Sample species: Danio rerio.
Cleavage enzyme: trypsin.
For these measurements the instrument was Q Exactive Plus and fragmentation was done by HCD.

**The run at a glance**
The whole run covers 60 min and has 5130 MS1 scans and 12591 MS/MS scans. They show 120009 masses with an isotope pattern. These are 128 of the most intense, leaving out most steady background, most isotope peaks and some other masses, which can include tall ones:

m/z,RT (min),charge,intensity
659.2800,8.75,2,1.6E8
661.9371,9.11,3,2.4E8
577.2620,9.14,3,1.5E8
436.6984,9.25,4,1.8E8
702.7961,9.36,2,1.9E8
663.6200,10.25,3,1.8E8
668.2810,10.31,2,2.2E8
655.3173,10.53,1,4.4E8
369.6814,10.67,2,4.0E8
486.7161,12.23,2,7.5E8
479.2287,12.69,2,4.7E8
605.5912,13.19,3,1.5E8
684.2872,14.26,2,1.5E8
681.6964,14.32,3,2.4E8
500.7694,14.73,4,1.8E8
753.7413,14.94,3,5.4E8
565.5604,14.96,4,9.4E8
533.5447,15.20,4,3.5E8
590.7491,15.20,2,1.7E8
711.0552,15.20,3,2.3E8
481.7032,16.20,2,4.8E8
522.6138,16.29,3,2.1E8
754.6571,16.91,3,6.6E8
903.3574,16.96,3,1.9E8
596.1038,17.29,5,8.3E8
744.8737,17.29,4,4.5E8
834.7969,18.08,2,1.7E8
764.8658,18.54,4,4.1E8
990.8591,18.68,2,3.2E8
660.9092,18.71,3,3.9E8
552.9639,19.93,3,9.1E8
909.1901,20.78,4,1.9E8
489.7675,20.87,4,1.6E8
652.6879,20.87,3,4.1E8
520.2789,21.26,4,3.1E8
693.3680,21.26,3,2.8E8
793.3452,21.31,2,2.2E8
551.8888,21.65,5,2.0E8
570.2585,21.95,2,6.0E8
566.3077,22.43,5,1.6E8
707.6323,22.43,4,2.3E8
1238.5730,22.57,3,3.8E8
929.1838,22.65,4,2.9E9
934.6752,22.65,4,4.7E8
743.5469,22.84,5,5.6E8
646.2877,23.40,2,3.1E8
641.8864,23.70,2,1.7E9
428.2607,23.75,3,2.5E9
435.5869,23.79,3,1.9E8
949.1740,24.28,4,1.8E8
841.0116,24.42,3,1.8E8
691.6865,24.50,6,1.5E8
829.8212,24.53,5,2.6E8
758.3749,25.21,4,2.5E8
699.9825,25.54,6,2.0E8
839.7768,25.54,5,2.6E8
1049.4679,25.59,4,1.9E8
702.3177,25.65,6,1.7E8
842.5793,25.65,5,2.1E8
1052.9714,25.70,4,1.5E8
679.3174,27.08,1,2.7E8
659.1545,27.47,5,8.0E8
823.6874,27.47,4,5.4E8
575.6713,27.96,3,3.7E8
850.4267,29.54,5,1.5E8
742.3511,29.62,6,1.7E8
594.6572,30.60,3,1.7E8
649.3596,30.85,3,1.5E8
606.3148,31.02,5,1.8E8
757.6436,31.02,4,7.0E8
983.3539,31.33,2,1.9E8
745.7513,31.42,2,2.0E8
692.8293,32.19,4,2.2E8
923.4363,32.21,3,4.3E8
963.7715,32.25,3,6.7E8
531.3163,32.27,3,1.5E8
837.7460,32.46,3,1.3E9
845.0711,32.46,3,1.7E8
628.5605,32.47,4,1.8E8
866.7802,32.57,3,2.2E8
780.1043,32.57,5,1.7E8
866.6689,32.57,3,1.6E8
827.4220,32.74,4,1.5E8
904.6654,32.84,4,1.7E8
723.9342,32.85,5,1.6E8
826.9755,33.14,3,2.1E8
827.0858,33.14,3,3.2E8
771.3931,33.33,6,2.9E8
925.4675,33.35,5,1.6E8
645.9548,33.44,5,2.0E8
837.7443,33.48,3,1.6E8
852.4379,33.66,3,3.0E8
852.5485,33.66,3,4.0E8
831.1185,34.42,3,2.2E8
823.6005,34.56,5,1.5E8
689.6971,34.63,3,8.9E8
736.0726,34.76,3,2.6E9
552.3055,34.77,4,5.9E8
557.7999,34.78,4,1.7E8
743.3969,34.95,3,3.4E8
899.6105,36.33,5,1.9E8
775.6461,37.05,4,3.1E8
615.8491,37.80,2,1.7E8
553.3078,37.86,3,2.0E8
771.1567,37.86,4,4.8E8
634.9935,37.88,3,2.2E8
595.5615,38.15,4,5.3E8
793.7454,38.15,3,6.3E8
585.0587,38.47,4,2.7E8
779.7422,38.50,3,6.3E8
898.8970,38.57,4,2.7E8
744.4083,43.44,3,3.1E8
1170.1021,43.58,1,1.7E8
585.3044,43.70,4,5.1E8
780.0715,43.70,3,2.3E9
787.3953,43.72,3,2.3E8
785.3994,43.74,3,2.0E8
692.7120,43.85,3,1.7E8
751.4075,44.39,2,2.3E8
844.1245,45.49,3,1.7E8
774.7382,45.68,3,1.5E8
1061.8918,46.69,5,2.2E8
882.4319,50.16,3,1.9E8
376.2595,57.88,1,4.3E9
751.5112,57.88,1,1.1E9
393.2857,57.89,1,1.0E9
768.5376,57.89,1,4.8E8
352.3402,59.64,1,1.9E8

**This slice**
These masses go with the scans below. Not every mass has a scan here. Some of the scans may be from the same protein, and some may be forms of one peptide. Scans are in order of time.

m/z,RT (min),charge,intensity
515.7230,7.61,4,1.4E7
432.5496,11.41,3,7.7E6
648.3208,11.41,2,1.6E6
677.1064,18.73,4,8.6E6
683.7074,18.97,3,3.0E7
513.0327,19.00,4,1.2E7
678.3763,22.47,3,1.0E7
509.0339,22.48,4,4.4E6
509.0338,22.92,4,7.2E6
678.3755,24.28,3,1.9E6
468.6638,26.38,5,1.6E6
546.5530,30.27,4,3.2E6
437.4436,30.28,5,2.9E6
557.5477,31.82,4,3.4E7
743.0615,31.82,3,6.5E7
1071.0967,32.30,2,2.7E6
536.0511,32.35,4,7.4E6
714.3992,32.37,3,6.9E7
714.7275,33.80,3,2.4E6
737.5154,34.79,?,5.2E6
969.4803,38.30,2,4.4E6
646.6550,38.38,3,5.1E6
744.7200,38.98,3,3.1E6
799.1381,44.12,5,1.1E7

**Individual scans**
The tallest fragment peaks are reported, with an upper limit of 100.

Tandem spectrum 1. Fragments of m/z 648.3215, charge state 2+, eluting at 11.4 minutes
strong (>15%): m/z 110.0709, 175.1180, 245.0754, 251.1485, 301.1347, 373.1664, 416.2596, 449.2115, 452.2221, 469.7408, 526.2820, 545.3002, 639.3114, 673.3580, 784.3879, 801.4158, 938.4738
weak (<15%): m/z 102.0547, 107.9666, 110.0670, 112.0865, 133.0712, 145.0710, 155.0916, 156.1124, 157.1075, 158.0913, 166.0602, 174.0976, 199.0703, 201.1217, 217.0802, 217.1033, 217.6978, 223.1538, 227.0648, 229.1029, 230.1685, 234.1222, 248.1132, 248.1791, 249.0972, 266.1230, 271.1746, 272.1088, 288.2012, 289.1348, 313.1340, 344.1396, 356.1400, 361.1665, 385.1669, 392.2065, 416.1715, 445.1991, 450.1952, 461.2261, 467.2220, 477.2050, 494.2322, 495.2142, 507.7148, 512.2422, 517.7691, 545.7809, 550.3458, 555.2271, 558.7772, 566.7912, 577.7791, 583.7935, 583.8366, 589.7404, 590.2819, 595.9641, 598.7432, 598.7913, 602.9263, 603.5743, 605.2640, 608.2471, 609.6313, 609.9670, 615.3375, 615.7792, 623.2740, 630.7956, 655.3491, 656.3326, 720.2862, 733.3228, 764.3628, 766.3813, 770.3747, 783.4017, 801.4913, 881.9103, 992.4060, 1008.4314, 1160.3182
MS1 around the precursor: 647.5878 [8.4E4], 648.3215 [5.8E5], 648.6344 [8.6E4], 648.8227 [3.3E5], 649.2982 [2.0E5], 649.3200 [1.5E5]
Marked peaks:
- y7, 801.4158
- immonium H, 110.0709
- y8(2+), 469.7408
- y6, 673.3580
- y1, 175.1180
- y8, 938.4738
- prec-18(2+), 639.3114
- y4, 416.2596
- y5, 545.3002
- y9(2+), 526.2820
- y7-17, 784.3879
- b2, 245.0754
- internal IH, 251.1485
- b4, 495.2142
- b4-18, 477.2050
- internal HQ, 266.1230
- y7-18, 783.4017
- b2-18, 227.0648
- a4, 467.2220
- y10(2+), 583.7935
- y6-17, 656.3326
- b5, 623.2740
- internal IH-28, 223.1538
- y1-17, 158.0913
- b5-18, 605.2640
- y7-18(2+), 392.2065
- y2-17, 271.1746
- immonium R-17, 112.0865
- b6-18, 733.3228
- y8-17(2+), 461.2261
- a2, 217.0802
- internal DIHQ, 494.2322
- y9-17(2+), 517.7691
- y6-18, 655.3491
- y1-18, 157.1075
- y2, 288.2012
- a1, 102.0547
- b9, 1008.4314
Peptide: EDIHQQEGALR, probability 99%
Source protein: Zinc finger CCCH domain-containing protein 18 (zc3h18, Q1LUE5)

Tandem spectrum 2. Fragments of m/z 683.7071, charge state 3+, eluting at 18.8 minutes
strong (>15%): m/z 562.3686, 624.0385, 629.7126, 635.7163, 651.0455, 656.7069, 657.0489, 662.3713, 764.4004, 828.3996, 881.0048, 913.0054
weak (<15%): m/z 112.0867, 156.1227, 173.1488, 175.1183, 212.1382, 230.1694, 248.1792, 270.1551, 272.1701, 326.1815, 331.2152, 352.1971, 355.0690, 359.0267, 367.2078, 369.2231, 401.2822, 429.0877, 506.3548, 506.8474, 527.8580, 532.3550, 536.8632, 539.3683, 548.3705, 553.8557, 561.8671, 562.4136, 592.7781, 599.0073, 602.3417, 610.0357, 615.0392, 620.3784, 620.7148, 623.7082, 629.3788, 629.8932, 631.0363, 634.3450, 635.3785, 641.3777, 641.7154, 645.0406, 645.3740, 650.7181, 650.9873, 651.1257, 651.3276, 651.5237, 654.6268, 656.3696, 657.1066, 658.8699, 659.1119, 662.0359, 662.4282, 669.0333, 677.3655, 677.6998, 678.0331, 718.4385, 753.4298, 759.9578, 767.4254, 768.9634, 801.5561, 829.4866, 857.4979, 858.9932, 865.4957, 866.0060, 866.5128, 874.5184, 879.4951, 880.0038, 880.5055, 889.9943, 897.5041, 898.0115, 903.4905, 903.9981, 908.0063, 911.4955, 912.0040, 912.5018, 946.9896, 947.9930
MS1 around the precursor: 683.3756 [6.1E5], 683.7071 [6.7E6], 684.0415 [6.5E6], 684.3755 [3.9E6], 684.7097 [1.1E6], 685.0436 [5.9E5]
Marked peaks:
- prec-98(3+), 651.0455
- b6-98(2+), 562.3686
- prec-64(3+), 662.3713
- y7-64, 764.4004
- y7, 828.3996
- prec-17(3+), 678.0331
- prec-18(3+), 677.6998
- b5(2+), 527.8580
- y3, 369.2231
- y2, 272.1701
- y1, 175.1183
- whole tag, 230.1694
- immonium R-17, 112.0867
- b3, 801.5561
- b9(2+), 767.4254
- b1, 331.2152
- b9-98(2+), 718.4385
- b3(2+), 401.2822
- y3-17, 352.1971
Peptide: (tmt)-TLK(tmt)PRS(ph)PTNM(ox)PPR, probability 99%
Source protein: Zinc finger CCCH domain-containing protein 18 (zc3h18, Q1LUE5)

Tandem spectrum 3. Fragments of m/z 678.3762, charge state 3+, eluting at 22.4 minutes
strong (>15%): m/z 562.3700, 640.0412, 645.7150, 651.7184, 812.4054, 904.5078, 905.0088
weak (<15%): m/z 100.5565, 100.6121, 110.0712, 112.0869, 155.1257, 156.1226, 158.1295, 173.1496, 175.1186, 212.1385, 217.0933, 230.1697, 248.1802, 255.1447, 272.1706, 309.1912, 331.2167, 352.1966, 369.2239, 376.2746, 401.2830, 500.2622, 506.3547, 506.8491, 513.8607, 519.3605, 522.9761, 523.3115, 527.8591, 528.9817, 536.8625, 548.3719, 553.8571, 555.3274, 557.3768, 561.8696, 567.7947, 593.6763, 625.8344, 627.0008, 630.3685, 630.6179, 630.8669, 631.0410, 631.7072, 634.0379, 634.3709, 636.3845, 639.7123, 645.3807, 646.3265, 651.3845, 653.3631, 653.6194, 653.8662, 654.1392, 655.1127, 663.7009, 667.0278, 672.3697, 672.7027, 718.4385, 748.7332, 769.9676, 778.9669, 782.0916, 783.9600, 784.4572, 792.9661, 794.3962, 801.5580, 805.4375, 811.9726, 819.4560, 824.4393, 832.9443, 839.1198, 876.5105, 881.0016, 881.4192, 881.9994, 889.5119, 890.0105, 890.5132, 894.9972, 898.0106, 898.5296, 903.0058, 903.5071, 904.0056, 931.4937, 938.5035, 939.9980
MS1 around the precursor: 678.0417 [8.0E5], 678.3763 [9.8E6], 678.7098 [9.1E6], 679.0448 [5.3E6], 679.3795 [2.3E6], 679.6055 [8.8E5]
Relative to scan 2, this peptide measures about 15.99 Da lighter. Recurring here: scan 2's b1, b3, b3(2+), b5(2+), y1, y2 and y3. Shifted by that mass: that scan's y7 to 812.4054.
Marked peaks:
- prec-98(3+), 645.7150
- b6-98(2+), 562.3700
- y7, 812.4054
- prec-17(3+), 672.7027
- whole tag, 230.1697
- prec-18(3+), 672.3697
- y3, 369.2239
- y1, 175.1186
- y3-17, 352.1966
- immonium R-17, 112.0869
- b5(2+), 527.8591
- b10-98(2+) M+1, 784.4572
- b10(2+), 832.9443
- b10-98(2+), 783.9600
- b1, 331.2167
- b9-98(2+), 718.4385
- b3(2+), 401.2830
- y4, 500.2622
- b3, 801.5580
- y2, 272.1706
- b10-17(2+), 824.4393
- y7-18, 794.3962
- y2-17, 255.1447
- y10-98(2+), 567.7947
- y8-98, 881.4192
Peptide: (tmt)-TLK(tmt)PRS(ph)PTNMPPR, probability 99%
Source protein: Zinc finger CCCH domain-containing protein 18 (zc3h18, Q1LUE5)

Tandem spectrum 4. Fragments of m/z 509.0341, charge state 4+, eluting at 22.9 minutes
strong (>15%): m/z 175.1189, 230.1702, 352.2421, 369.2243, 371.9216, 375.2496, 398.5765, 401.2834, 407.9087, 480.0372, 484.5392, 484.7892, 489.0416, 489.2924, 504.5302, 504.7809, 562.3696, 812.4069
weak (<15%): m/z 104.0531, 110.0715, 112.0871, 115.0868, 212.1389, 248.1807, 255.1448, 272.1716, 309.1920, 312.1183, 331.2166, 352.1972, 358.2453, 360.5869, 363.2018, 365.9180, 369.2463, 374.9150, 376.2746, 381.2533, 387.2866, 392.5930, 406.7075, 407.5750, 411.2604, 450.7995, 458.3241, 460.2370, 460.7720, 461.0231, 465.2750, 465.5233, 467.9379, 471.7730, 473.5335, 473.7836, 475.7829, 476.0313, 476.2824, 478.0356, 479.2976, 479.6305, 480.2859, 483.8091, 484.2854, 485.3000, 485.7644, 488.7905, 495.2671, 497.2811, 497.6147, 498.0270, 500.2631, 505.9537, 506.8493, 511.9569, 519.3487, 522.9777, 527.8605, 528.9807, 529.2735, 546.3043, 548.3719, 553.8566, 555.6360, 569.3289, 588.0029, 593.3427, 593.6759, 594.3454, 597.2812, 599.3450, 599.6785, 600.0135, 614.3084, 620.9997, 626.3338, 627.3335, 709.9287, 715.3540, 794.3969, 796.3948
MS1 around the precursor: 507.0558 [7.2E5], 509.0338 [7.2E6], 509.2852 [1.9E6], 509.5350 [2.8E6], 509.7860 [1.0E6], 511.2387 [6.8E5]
The same neutral mass as scan 3, in a different charge state and at about the same time. Recurring here: scan 3's b1, b3(2+), b5(2+), y1, y2, y3, y4 and y7.
Marked peaks:
- prec-98(4+), 484.5392
- prec-98(4+) M+1, 484.7892
- y7, 812.4069
- b6(3+), 407.9087
- b3(2+), 401.2834
- y3, 369.2243
- prec-17(4+), 504.7809
- prec-18(4+), 504.5302
- b6-98(2+), 562.3696
- b5(3+), 352.2421
- y1, 175.1189
- whole tag, 230.1702
- y5, 614.3084
- y3-17, 352.1972
- y4, 500.2631
- b9(3+), 511.9569
- y2, 272.1716
- immonium M, 104.0531
- immonium R-17, 112.0871
- y6, 715.3540
- b10(3+), 555.6360
- b5-17(2+), 519.3487
- y5-17, 597.2812
- y7(2+), 406.7075
- y7-18, 794.3969
- y2-17, 255.1448
- b5(2+), 527.8605
- b1, 331.2166
Peptide: (tmt)-TLK(tmt)PRS(ph)PTNMPPR, probability 99%
Source protein: Zinc finger CCCH domain-containing protein 18 (zc3h18, Q1LUE5)

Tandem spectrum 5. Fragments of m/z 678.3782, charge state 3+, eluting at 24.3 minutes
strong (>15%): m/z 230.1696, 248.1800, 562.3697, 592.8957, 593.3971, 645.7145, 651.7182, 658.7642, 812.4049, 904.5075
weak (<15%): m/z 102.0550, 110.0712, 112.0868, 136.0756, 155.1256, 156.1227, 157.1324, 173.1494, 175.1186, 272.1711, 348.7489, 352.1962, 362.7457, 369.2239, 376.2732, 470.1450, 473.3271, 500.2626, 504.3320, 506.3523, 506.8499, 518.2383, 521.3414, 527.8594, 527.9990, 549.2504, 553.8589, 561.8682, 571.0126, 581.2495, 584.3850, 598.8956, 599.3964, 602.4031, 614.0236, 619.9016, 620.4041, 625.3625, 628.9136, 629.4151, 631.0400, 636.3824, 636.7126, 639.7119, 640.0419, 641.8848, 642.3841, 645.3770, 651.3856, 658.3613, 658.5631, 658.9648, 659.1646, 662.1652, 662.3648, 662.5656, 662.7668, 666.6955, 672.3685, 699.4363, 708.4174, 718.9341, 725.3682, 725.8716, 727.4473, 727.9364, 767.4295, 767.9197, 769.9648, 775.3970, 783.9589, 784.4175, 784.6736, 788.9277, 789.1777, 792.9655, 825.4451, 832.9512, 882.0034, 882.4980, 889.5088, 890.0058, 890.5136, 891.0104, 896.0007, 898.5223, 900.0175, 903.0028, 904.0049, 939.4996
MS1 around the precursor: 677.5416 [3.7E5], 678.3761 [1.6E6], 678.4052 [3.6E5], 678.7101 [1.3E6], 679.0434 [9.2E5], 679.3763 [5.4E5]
The same neutral mass as scan 4, at another charge. Recurring here: scan 4's b5(2+), y1, y2, y3, y4 and y7.
Marked peaks:
- prec-98(3+), 645.7145
- b6-98(2+), 562.3697
- y7, 812.4049
- whole tag, 230.1696
- y1, 175.1186
- y4, 500.2626
- prec-18(3+), 672.3685
- immonium R-17, 112.0868
- y3, 369.2239
- y3-17, 352.1962
- b9(2+), 767.4295
- b5(2+), 527.8594
- b10(2+), 832.9512
- y2, 272.1711
- b10-98(2+), 783.9589
Peptide: (tmt)-TLK(tmt)PRS(ph)PTNMPPR, probability 99%
Source protein: Zinc finger CCCH domain-containing protein 18 (zc3h18, Q1LUE5)

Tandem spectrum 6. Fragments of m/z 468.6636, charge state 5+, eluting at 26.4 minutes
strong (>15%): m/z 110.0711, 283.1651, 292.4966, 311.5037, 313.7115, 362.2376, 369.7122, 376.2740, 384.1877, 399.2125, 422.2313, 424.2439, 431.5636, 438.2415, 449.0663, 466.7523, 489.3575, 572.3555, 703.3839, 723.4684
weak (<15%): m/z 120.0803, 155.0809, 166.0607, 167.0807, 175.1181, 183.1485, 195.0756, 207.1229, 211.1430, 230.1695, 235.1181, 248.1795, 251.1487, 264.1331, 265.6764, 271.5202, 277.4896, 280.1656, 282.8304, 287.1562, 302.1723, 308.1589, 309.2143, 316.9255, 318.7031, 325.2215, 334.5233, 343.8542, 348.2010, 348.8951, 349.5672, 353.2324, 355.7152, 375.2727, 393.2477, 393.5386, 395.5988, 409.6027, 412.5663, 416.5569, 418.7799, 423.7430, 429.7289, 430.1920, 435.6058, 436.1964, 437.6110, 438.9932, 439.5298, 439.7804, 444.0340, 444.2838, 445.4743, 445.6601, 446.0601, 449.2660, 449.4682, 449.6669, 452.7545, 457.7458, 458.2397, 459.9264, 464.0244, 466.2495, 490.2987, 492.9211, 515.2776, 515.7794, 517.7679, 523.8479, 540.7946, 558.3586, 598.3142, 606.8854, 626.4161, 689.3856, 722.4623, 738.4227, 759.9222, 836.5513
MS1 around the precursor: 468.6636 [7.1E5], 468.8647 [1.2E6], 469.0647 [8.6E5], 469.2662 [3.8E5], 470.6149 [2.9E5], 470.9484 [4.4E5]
Marked peaks:
- b6(2+), 466.7523
- y2, 489.3575
- y4, 723.4684
- y4(2+), 362.2376
- y1, 376.2740
- immonium H, 110.0711
- b6(3+), 311.5037
- b5(3+), 292.4966
- y3(2+), 313.7115
- b5(2+), 438.2415
- prec-98(5+), 449.0663
- b11-98(2+), 703.3839
- b4(2+), 369.7122
- b9-98(2+), 598.3142
- y9-98(2+), 606.8854
- prec-98(5+) M+2, 449.4682
- y3, 626.4161
- b7(3+), 343.8542
- prec-98(5+) M+1, 449.2660
- whole tag, 230.1695
- internal PL, 211.1430
- y7(2+), 523.8479
- internal PH, 235.1181
- y5(2+), 418.7799
- b6-17(2+), 458.2397
- y8-98(2+), 558.3586
- b6-18(2+), 457.7458
- internal PL-28, 183.1485
- internal GP, 155.0809
- internal PH-28, 207.1229
- b5-17(2+), 429.7289
- b12-98(2+), 759.9222
- b7(2+) M+1, 515.7794
- prec-98(5+) M+3, 449.6669
- y7(3+), 349.5672
- b7(2+), 515.2776
- internal LPH, 348.2010
- y5, 836.5513
- internal HL, 251.1487
- b4, 738.4227
Peptide: (tmt)-RHTNHGPPS(ph)PLLPHLK(tmt), probability 99%
Source protein: Cyclin-L1a (ccnl1a, A4QP43)

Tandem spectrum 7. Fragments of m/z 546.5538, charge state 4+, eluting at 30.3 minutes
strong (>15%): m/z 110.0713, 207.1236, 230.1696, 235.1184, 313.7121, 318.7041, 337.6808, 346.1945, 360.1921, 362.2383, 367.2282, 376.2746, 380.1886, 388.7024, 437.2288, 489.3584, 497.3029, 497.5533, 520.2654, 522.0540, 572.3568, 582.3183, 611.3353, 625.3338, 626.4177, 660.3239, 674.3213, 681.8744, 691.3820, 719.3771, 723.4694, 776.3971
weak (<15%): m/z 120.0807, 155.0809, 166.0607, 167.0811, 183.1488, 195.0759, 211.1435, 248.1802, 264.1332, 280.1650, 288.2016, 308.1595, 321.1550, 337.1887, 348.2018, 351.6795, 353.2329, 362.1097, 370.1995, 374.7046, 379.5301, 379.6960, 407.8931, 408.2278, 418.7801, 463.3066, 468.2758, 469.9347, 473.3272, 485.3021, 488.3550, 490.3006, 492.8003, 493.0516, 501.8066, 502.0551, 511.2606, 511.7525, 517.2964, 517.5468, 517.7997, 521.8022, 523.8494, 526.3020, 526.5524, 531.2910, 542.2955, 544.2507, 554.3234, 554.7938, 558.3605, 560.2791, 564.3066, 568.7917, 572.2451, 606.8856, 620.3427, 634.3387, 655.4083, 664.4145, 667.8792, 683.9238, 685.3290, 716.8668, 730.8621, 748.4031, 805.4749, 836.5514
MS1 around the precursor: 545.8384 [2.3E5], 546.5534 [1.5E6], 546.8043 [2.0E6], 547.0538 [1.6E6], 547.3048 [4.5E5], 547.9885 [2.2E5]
Compared with scan 6, this peptide measures about 156.10 Da lighter. Shared peaks include that scan's y2, y3, y3(2+), y4, y4(2+), y5, y5(2+) and y7(2+). Shifted by that mass, divided by the ion's charge: that scan's b4 to 582.3183 (b3 here), b5(2+) to 360.1921 (b4(2+) here), b6(2+) to 388.7024 (b5(2+) here), b7(2+) to 437.2288 (b6(2+) here).
Marked peaks:
- y2, 489.3584
- y4, 723.4694
- y1, 376.2746
- immonium H, 110.0713
- b8-98(2+), 520.2654
- y4(2+), 362.2383
- y3(2+), 313.7121
- b5(2+), 388.7024
- internal PH, 235.1184
- whole tag, 230.1696
- b3, 582.3183
- y3, 626.4177
- b10-98(2+), 625.3338
- prec-98(4+), 522.0540
- b5, 776.3971
- b4, 719.3771
- b6(2+), 437.2288
- internal PH-28, 207.1236
- b4(2+), 360.1921
- b10(2+), 674.3213
- b11-98(2+), 681.8744
- b5-17(2+), 380.1886
- a4, 691.3820
- b1, 367.2282
- internal GP, 155.0809
- b9-98(2+), 568.7917
- y9-98(2+), 606.8856
- y8-98(2+), 558.3605
- y10(3+), 469.9347
- y7(2+), 523.8494
- internal PL, 211.1435
- internal PL-28, 183.1488
- y5(2+), 418.7801
- y11-98(2+), 683.9238
- b4-17(2+), 351.6795
- y10-98(2+), 655.4083
- y5, 836.5514
- b5-18(2+), 379.6960
- b3-18, 564.3066
- b2, 468.2758
- prec-17(4+), 542.2955
- b11(2+), 730.8621
- internal PPS(ph), 362.1097
- internal LPH, 348.2018
- a5, 748.4031
- internal PPS(ph)PL, 572.2451
- internal PPS(ph)PLL, 685.3290
- a3, 554.3234
Peptide: (tmt)-HTNHGPPS(ph)PLLPHLK(tmt), probability 99%
Source protein: Cyclin-L1a (ccnl1a, A4QP43)

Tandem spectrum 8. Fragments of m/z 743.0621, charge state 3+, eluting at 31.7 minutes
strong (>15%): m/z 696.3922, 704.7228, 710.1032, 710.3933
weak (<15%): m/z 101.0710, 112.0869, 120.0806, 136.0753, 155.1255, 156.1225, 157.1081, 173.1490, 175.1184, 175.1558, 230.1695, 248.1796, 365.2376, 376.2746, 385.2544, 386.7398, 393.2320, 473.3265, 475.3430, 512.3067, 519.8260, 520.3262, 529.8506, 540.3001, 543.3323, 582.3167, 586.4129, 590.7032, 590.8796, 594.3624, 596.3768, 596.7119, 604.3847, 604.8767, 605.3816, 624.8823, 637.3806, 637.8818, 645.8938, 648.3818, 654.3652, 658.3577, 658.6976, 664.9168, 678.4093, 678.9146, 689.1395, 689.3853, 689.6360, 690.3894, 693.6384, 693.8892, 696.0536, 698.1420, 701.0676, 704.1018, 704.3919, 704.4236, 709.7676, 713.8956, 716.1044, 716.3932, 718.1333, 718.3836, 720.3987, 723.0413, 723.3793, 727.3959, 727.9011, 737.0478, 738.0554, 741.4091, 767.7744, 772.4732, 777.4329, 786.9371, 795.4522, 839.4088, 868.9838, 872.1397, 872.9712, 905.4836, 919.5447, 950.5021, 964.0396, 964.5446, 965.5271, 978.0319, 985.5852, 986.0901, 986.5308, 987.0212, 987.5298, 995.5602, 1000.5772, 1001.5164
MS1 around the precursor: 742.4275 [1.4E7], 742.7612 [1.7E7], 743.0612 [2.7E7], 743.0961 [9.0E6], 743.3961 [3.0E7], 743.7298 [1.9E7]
Marked peaks:
- prec-98(3+), 710.3933
- whole tag, 230.1695
- y1, 175.1184
- y3, 385.2544
- b11-98(2+), 872.9712
- y9-98(2+), 645.8938
- b5, 839.4088
- b1, 393.2320
- b2, 540.3001
- b13-98(2+), 978.0319
- immonium F, 120.0806
- b8(2+), 741.4091
- y12-98(2+), 795.4522
- y13-98(2+), 868.9838
- immonium R-17, 112.0869
- immonium Y, 136.0753
- y6-98, 648.3818
- a1, 365.2376
- y1-18, 157.1081
- prec-18(3+), 737.0478
- a2, 512.3067
Peptide: (tmt)-YFPSDK(tmt)ERPPS(ph)PLR, probability 90%
Source protein: Zinc finger CCCH domain-containing protein 18 (zc3h18, Q1LUE5)

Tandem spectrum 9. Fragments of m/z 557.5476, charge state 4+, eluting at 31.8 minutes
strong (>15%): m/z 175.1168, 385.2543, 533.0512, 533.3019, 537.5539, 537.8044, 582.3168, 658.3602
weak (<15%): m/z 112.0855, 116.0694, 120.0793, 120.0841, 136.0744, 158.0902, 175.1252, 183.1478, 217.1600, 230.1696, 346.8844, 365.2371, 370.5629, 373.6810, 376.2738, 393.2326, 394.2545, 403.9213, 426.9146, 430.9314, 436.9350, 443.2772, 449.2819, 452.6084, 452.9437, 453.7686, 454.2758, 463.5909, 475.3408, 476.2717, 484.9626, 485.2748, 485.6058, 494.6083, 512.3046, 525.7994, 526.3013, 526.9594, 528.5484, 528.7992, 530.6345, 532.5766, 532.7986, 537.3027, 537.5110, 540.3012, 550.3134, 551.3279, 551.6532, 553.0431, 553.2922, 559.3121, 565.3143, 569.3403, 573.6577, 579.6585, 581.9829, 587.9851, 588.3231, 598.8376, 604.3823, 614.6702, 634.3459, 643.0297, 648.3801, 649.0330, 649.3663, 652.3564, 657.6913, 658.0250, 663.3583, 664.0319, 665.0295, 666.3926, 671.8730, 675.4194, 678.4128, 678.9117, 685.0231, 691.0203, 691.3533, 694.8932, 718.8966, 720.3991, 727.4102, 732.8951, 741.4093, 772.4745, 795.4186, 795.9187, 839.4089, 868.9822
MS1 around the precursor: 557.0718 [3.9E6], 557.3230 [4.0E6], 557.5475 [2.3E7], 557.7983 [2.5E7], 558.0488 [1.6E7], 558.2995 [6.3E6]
The same neutral mass as scan 8, in a different charge state and at about the same time. Recurring here: scan 8's b1, b2, b5, b8(2+), y1 and y3.
Marked peaks:
- prec-98(4+), 533.0512
- prec-98(4+) M+1, 533.3019
- y3, 385.2543
- y1, 175.1168
- b8(3+), 494.6083
- whole tag, 230.1696
- b2, 540.3012
- b5, 839.4089
- prec-17(4+), 553.2922
- prec-18(4+), 553.0431
- y6-98, 648.3801
- b1, 393.2326
- y9(3+), 463.5909
- immonium F, 120.0793
- b7(2+), 663.3583
- b8-17(2+), 732.8951
- y5-98, 551.3279
- y11(2+), 795.9187
- b6(2+), 598.8376
- y6(2+), 373.6810
- b13(3+), 685.0231
- y1-17, 158.0902
- b10(3+), 559.3121
- b8(2+), 741.4093
- b9(3+), 526.9594
- immonium R-17, 112.0855
- immonium Y, 136.0744
- y13-98(2+), 868.9822
- a1, 365.2371
- y4-98, 454.2758
- a2, 512.3046
Peptide: (tmt)-YFPSDK(tmt)ERPPS(ph)PLR, probability 95%
Source protein: Zinc finger CCCH domain-containing protein 18 (zc3h18, Q1LUE5)

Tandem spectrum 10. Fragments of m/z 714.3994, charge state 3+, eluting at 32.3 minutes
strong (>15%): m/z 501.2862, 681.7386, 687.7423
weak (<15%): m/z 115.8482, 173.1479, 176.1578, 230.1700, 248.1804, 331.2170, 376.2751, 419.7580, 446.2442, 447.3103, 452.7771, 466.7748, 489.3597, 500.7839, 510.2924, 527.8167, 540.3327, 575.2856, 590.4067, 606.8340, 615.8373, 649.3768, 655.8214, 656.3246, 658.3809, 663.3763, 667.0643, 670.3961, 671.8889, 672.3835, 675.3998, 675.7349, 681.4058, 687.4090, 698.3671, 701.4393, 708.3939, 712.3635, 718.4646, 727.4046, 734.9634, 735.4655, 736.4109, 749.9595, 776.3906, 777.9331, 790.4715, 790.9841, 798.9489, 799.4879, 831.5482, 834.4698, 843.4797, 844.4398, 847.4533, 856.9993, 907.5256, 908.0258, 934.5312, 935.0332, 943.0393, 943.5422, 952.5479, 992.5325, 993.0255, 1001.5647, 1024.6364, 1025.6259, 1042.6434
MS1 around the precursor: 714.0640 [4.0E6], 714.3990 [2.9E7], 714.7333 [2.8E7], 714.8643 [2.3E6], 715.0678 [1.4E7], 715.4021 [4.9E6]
Marked peaks:
- prec-98(3+), 681.7386
- b5-98(2+), 501.2862
- y7, 1042.6434
- whole tag, 230.1700
- y1, 376.2751
- y3, 590.4067
- b2, 446.2442
- b7-98(2+), 606.8340
- prec-18(3+), 708.3939
- y4, 718.4646
- y2, 489.3597
- y5, 831.5482
- b8-98(2+), 663.3763
- b4(2+), 466.7748
- y10-98(2+), 799.4879
- b9-98(2+), 727.4046
- b3, 575.2856
- b5-98, 1001.5647
- y4-17, 701.4393
- b7(2+) M+1, 656.3246
- b10-98(2+), 777.9331
- y9-98(2+) M+1, 735.4655
- b1, 331.2170
- b7(2+), 655.8214
- y9-98(2+), 734.9634
- b11-98(2+), 834.4698
- y11-98(2+), 856.9993
- b9(2+), 776.3906
- y7-18, 1024.6364
- b8(2+), 712.3635
- y7-17, 1025.6259
Peptide: (tmt)-TDEK(tmt)S(ph)PNLQTLK(tmt), probability 99%
Source protein: Cyclin-L1a (ccnl1a, A4QP43)

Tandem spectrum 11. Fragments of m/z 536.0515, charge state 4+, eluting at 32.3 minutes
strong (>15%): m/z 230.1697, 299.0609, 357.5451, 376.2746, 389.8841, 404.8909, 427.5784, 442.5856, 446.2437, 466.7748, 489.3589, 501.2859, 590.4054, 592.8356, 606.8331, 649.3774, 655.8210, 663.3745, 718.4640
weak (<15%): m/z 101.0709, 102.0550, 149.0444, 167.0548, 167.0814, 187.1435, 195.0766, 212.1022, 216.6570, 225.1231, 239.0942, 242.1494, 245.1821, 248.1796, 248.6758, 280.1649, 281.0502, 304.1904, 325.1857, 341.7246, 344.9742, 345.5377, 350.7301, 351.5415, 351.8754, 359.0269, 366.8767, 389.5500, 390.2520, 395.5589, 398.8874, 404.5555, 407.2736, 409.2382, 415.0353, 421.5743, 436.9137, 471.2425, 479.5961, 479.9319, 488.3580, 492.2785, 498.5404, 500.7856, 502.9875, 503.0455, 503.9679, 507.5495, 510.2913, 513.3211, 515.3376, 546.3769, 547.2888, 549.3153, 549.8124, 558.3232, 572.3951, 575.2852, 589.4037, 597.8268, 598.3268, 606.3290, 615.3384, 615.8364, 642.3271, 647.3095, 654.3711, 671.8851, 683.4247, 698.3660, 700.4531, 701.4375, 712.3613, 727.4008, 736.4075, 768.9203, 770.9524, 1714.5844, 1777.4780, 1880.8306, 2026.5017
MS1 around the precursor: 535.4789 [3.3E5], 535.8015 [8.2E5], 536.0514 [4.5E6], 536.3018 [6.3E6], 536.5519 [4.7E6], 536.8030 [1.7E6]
Same neutral mass as scan 10, at another charge and at about the same time. The peaks in common include that scan's b3, b4(2+), b7(2+), b8(2+), y1, y2, y3 and y4.
Marked peaks:
- b7-98(2+), 606.8331
- y1, 376.2746
- b5-98(2+), 501.2859
- y3, 590.4054
- b7(2+), 655.8210
- y2, 489.3589
- b8-98(2+), 663.3745
- whole tag, 230.1697
- b2, 446.2437
- y4, 718.4640
- b4(2+), 466.7748
- immonium Q, 101.0709
- y4-17, 701.4375
- y4-18(2+), 350.7301
- internal PN, 212.1022
- b9-98(2+), 727.4008
- y4-18, 700.4531
- b8(2+), 712.3613
- internal LQ, 242.1494
- b3, 575.2852
- b6-98(2+), 549.8124
- immonium E, 102.0550
- internal PNL, 325.1857
- b7-17(2+), 647.3095
- y2(2+), 245.1821
- y3-18, 572.3951
- a3, 547.2888
- y5-18(2+), 407.2736
Peptide: (tmt)-TDEK(tmt)S(ph)PNLQTLK(tmt), probability 99%
Source protein: Cyclin-L1a (ccnl1a, A4QP43)

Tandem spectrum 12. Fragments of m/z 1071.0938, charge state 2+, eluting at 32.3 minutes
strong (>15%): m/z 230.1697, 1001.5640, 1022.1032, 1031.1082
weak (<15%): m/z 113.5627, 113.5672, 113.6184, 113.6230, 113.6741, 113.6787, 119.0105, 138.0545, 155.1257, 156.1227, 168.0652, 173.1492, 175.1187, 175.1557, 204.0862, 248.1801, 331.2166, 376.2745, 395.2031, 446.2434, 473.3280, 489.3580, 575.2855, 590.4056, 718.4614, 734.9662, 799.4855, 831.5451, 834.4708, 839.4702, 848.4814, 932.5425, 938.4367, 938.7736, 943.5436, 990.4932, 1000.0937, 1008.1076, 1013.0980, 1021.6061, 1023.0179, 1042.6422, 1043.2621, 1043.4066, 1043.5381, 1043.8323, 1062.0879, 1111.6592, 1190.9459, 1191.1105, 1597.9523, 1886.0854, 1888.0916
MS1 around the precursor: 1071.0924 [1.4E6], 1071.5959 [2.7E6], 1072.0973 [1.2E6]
Same neutral mass as scan 10, in a different charge state and at about the same time. Shared peaks include scan 10's b2, b3, y1, y2, y3, y4, y5 and y7.
Marked peaks:
- prec-98(2+), 1022.1032
- b5-98, 1001.5640
- whole tag, 230.1697
- y7, 1042.6422
- y1, 376.2745
- b2, 446.2434
- prec-18(2+), 1062.0879
- y10-98(2+), 799.4855
- y3, 590.4056
- y2, 489.3580
- b4, 932.5425
- y4, 718.4614
- y9-98(2+), 734.9662
- y5, 831.5451
- y8-98, 1111.6592
- y10(2+), 848.4814
- b1, 331.2166
- y10-98, 1597.9523
- b3, 575.2855
- b11-98(2+), 834.4708
- y10-18(2+), 839.4702
Peptide: (tmt)-TDEK(tmt)S(ph)PNLQTLK(tmt), probability 99%
Source protein: Cyclin-L1a (ccnl1a, A4QP43)

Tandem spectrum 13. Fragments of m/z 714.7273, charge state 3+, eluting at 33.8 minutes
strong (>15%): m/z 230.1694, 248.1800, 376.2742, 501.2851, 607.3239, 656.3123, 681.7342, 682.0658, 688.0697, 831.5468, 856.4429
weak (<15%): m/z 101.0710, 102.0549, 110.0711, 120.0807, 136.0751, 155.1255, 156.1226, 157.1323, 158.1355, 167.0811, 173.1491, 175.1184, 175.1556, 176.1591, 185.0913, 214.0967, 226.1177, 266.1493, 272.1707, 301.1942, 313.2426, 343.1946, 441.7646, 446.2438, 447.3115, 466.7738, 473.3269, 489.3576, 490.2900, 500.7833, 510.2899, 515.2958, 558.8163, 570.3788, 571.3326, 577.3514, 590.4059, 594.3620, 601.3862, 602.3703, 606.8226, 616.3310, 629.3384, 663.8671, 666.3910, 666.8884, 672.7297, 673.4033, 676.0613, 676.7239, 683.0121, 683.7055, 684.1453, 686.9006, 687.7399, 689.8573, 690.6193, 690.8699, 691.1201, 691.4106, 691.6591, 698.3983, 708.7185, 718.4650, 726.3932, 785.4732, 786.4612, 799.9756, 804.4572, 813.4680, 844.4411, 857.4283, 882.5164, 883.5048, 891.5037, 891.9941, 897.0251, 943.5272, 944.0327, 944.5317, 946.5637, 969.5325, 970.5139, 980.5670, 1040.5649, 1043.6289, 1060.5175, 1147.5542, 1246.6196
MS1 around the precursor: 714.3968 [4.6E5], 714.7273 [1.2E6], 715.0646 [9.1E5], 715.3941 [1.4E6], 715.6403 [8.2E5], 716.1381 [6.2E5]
Compared with scan 11, the neutral mass is about 0.98 Da heavier. The peaks in common include that scan's b2, b4(2+), y1, y2, y3 and y4. Shifted by that mass, divided by the ion's charge: scan 11's b7(2+) to 656.3123.
Marked peaks:
- prec-98(3+), 682.0658
- whole tag, 230.1694
- b5-98(2+), 501.2851
- y5, 831.5468
- b7-98(2+), 607.3239
- y1, 376.2742
- b7(2+), 656.3123
- y7, 1043.6289
- b2, 446.2438
- y3, 590.4059
- prec-18(3+), 708.7185
- immonium E, 102.0549
- y10-98(2+), 799.9756
- y2, 489.3576
- y4, 718.4650
- b4(2+), 466.7738
- immonium Q, 101.0710
- internal LQT, 343.1946
- b8-98(2+), 663.8671
Peptide: (tmt)-TDEK(tmt)S(ph)PN(deam)LQTLK(tmt), probability 90%
Source protein: Cyclin-L1a (ccnl1a, A4QP43)

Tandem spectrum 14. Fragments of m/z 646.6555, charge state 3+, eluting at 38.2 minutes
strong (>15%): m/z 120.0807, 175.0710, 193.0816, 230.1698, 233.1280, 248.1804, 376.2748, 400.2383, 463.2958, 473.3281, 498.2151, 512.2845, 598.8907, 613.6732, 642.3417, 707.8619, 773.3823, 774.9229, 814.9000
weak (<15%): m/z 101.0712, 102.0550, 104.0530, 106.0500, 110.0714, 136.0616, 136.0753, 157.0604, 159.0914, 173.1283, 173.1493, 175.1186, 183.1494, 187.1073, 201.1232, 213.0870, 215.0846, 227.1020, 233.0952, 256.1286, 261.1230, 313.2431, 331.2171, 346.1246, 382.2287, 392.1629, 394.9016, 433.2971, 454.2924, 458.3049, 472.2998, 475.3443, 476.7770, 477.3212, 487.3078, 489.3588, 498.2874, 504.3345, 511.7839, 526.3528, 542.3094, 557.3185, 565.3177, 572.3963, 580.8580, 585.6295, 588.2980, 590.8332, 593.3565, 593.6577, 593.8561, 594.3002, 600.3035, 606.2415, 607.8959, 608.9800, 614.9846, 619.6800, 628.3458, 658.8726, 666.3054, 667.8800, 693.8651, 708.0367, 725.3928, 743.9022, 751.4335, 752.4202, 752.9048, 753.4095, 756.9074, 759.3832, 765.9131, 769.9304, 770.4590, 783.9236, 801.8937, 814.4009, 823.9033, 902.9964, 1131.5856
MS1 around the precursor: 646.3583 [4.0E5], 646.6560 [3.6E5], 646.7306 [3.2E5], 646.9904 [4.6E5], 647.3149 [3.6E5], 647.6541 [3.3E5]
Marked peaks:
- b5(2+), 512.2845
- whole tag, 230.1698
- b10-18(2+), 814.9000
- b2-98, 400.2383
- y2, 193.0816
- b8(2+), 707.8619
- b7(2+), 642.3417
- b5-98(2+), 463.2958
- b2, 498.2151
- b9(2+), 773.3823
- b10-98(2+), 774.9229
- y2-18, 175.0710
- immonium M, 104.0530
- y1, 106.0500
- immonium Y, 136.0753
- internal PAK(tmt), 526.3528
- internal PYM, 392.1629
- b8-98(2+), 658.8726
- b10(2+), 823.9033
- b1, 331.2171
- b4, 666.3054
- b7-98(2+) M+1, 593.8561
- b7-98(2+), 593.3565
Peptide: (tmt)-TS(ph)PAK(tmt)PYMMTVSS, probability 99%
Source protein: Protein BTG1 (btg1, Q6PH73)

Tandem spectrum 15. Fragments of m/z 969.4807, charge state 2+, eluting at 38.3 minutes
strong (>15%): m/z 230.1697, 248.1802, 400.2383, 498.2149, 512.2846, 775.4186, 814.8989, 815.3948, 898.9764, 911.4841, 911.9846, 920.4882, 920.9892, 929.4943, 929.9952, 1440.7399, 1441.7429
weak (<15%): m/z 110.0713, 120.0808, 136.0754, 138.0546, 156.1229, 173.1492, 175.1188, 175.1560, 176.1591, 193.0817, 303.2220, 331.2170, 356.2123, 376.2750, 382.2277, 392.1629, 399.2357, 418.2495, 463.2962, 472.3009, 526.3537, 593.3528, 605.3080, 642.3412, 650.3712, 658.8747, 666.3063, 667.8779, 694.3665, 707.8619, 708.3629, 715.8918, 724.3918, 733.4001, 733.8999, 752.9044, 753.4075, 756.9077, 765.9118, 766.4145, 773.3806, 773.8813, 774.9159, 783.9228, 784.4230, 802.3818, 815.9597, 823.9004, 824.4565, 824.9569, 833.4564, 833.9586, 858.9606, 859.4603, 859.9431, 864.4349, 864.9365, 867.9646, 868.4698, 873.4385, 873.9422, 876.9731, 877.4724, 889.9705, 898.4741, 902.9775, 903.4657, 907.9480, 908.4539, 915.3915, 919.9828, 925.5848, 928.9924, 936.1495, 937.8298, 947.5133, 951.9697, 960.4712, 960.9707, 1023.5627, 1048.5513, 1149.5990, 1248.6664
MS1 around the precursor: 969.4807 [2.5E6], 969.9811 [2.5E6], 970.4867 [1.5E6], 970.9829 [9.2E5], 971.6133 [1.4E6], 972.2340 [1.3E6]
Same neutral mass as scan 14, in a different charge state and at about the same time. Recurring here: that scan's b1, b2, b4, b7(2+), b8(2+), b9(2+), b10(2+) and y2.
Marked peaks:
- b2-98, 400.2383
- whole tag, 230.1697
- prec-98(2+) M+1, 920.9892
- y11 M+1, 1441.7429
- prec-98(2+), 920.4882
- b2, 498.2149
- y11, 1440.7399
- b10-17(2+), 815.3948
- b10-18(2+), 814.8989
- b10-98(2+) M+1, 775.4186
- internal PAK(tmt), 526.3537
- b9(2+) M+1, 773.8813
- b10-98(2+), 774.9159
- b1, 331.2170
- b11-18(2+) M+1, 864.9365
- b9(2+), 773.3806
- b8(2+) M+1, 708.3629
- prec-17(2+), 960.9707
- b12-98(2+) M+1, 868.4698
- b5, 1023.5627
- b11-18(2+), 864.4349
- b12-18(2+) M+1, 908.4539
- b11(2+) M+1, 873.9422
- b9-98(2+), 724.3918
- b7(2+), 642.3412
- b8(2+), 707.8619
- b8-98(2+), 658.8747
- immonium Y, 136.0754
- b12-18(2+), 907.9480
- b11(2+), 873.4385
- a1, 303.2220
- b10(2+), 823.9004
- internal PYM, 392.1629
- b12-98(2+), 867.9646
- prec-18(2+), 960.4712
- y8, 915.3915
- b5-98, 925.5848
- b4, 666.3063
- b7-98(2+), 593.3528
- b11-98(2+), 824.4565
- y2, 193.0817
Peptide: (tmt)-TS(ph)PAK(tmt)PYMMTVSS, probability 99%
Source protein: Protein BTG1 (btg1, Q6PH73)

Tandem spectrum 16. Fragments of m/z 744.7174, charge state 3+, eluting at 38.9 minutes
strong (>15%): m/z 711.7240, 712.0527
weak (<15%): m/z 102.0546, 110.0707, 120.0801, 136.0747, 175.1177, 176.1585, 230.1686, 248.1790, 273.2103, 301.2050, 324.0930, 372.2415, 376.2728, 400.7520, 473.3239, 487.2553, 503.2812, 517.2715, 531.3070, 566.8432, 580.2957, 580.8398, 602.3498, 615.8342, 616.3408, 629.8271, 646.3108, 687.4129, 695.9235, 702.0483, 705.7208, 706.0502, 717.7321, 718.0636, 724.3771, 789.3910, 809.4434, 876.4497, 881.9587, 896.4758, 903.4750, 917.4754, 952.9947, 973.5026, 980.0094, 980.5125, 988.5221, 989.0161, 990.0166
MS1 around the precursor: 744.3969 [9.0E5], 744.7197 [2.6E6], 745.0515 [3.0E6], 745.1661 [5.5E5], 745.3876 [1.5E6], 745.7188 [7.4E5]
Marked peaks:
- prec-98(3+), 712.0527
- y9-98(2+), 616.3408
- whole tag, 230.1686
- y6-98, 646.3108
- b7, 903.4750
- y1, 175.1177
- b3, 503.2812
- b4, 602.3498
- b1, 301.2050
- y5-98, 517.2715
- b11(2+), 809.4434
- b2, 372.2415
- y15-98(2+), 917.4754
- b15-98(2+), 980.5125
- b9(2+), 687.4129
- immonium E, 102.0546
- y14-98(2+), 881.9587
- a1, 273.2103
- b13(2+), 896.4758
Peptide: (tmt)-AAMVVSDLK(tmt)DESSVS(ph)R, probability 55%; (tmt)-AAMVVSDLK(tmt)DESS(ph)VSR, probability 20%; (tmt)-AAMVVSDLK(tmt)DES(ph)SVSR, probability 20%
Source protein: Zinc finger CCCH domain-containing protein 18 (zc3h18, Q1LUE5)

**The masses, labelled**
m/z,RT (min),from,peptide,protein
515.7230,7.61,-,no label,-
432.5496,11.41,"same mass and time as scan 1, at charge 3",EDIHQQEGALR,zc3h18
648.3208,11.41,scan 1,EDIHQQEGALR,zc3h18
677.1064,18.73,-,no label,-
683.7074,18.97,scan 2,(tmt)-TLK(tmt)PRS(ph)PTNM(ox)PPR,zc3h18
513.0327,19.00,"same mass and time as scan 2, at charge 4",(tmt)-TLK(tmt)PRS(ph)PTNM(ox)PPR,zc3h18
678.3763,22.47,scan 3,(tmt)-TLK(tmt)PRS(ph)PTNMPPR,zc3h18
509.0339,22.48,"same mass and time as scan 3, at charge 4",(tmt)-TLK(tmt)PRS(ph)PTNMPPR,zc3h18
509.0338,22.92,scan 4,(tmt)-TLK(tmt)PRS(ph)PTNMPPR,zc3h18
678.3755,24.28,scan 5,(tmt)-TLK(tmt)PRS(ph)PTNMPPR,zc3h18
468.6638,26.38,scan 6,(tmt)-RHTNHGPPS(ph)PLLPHLK(tmt),ccnl1a
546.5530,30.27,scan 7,(tmt)-HTNHGPPS(ph)PLLPHLK(tmt),ccnl1a
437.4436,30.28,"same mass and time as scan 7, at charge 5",(tmt)-HTNHGPPS(ph)PLLPHLK(tmt),ccnl1a
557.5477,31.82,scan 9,(tmt)-YFPSDK(tmt)ERPPS(ph)PLR,zc3h18
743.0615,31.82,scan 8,(tmt)-YFPSDK(tmt)ERPPS(ph)PLR,zc3h18
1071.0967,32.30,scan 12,(tmt)-TDEK(tmt)S(ph)PNLQTLK(tmt),ccnl1a
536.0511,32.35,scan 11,(tmt)-TDEK(tmt)S(ph)PNLQTLK(tmt),ccnl1a
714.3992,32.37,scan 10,(tmt)-TDEK(tmt)S(ph)PNLQTLK(tmt),ccnl1a
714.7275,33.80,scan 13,(tmt)-TDEK(tmt)S(ph)PN(deam)LQTLK(tmt),ccnl1a
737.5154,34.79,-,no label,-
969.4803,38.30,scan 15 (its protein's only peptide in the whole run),(tmt)-TS(ph)PAK(tmt)PYMMTVSS,btg1 (rests on one peptide)
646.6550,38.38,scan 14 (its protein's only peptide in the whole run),(tmt)-TS(ph)PAK(tmt)PYMMTVSS,btg1 (rests on one peptide)
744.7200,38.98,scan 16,(tmt)-AAMVVSDLK(tmt)DESSVS(ph)R (site uncertain),zc3h18
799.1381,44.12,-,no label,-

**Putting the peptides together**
- Scans 1, 2, 3, 4, 5, 8, 9 and 16: 4 peptides of Zinc finger CCCH domain-containing protein 18 (zc3h18, Q1LUE5). These scans cover residues 92-102, 184-199, 614-626 and 1021-1034 of its 1148 residues.
- Scans 6, 7, 10, 11, 12 and 13: 3 peptides of Cyclin-L1a (ccnl1a, A4QP43). These scans cover residues 331-342 and 422-437 of its 534 residues.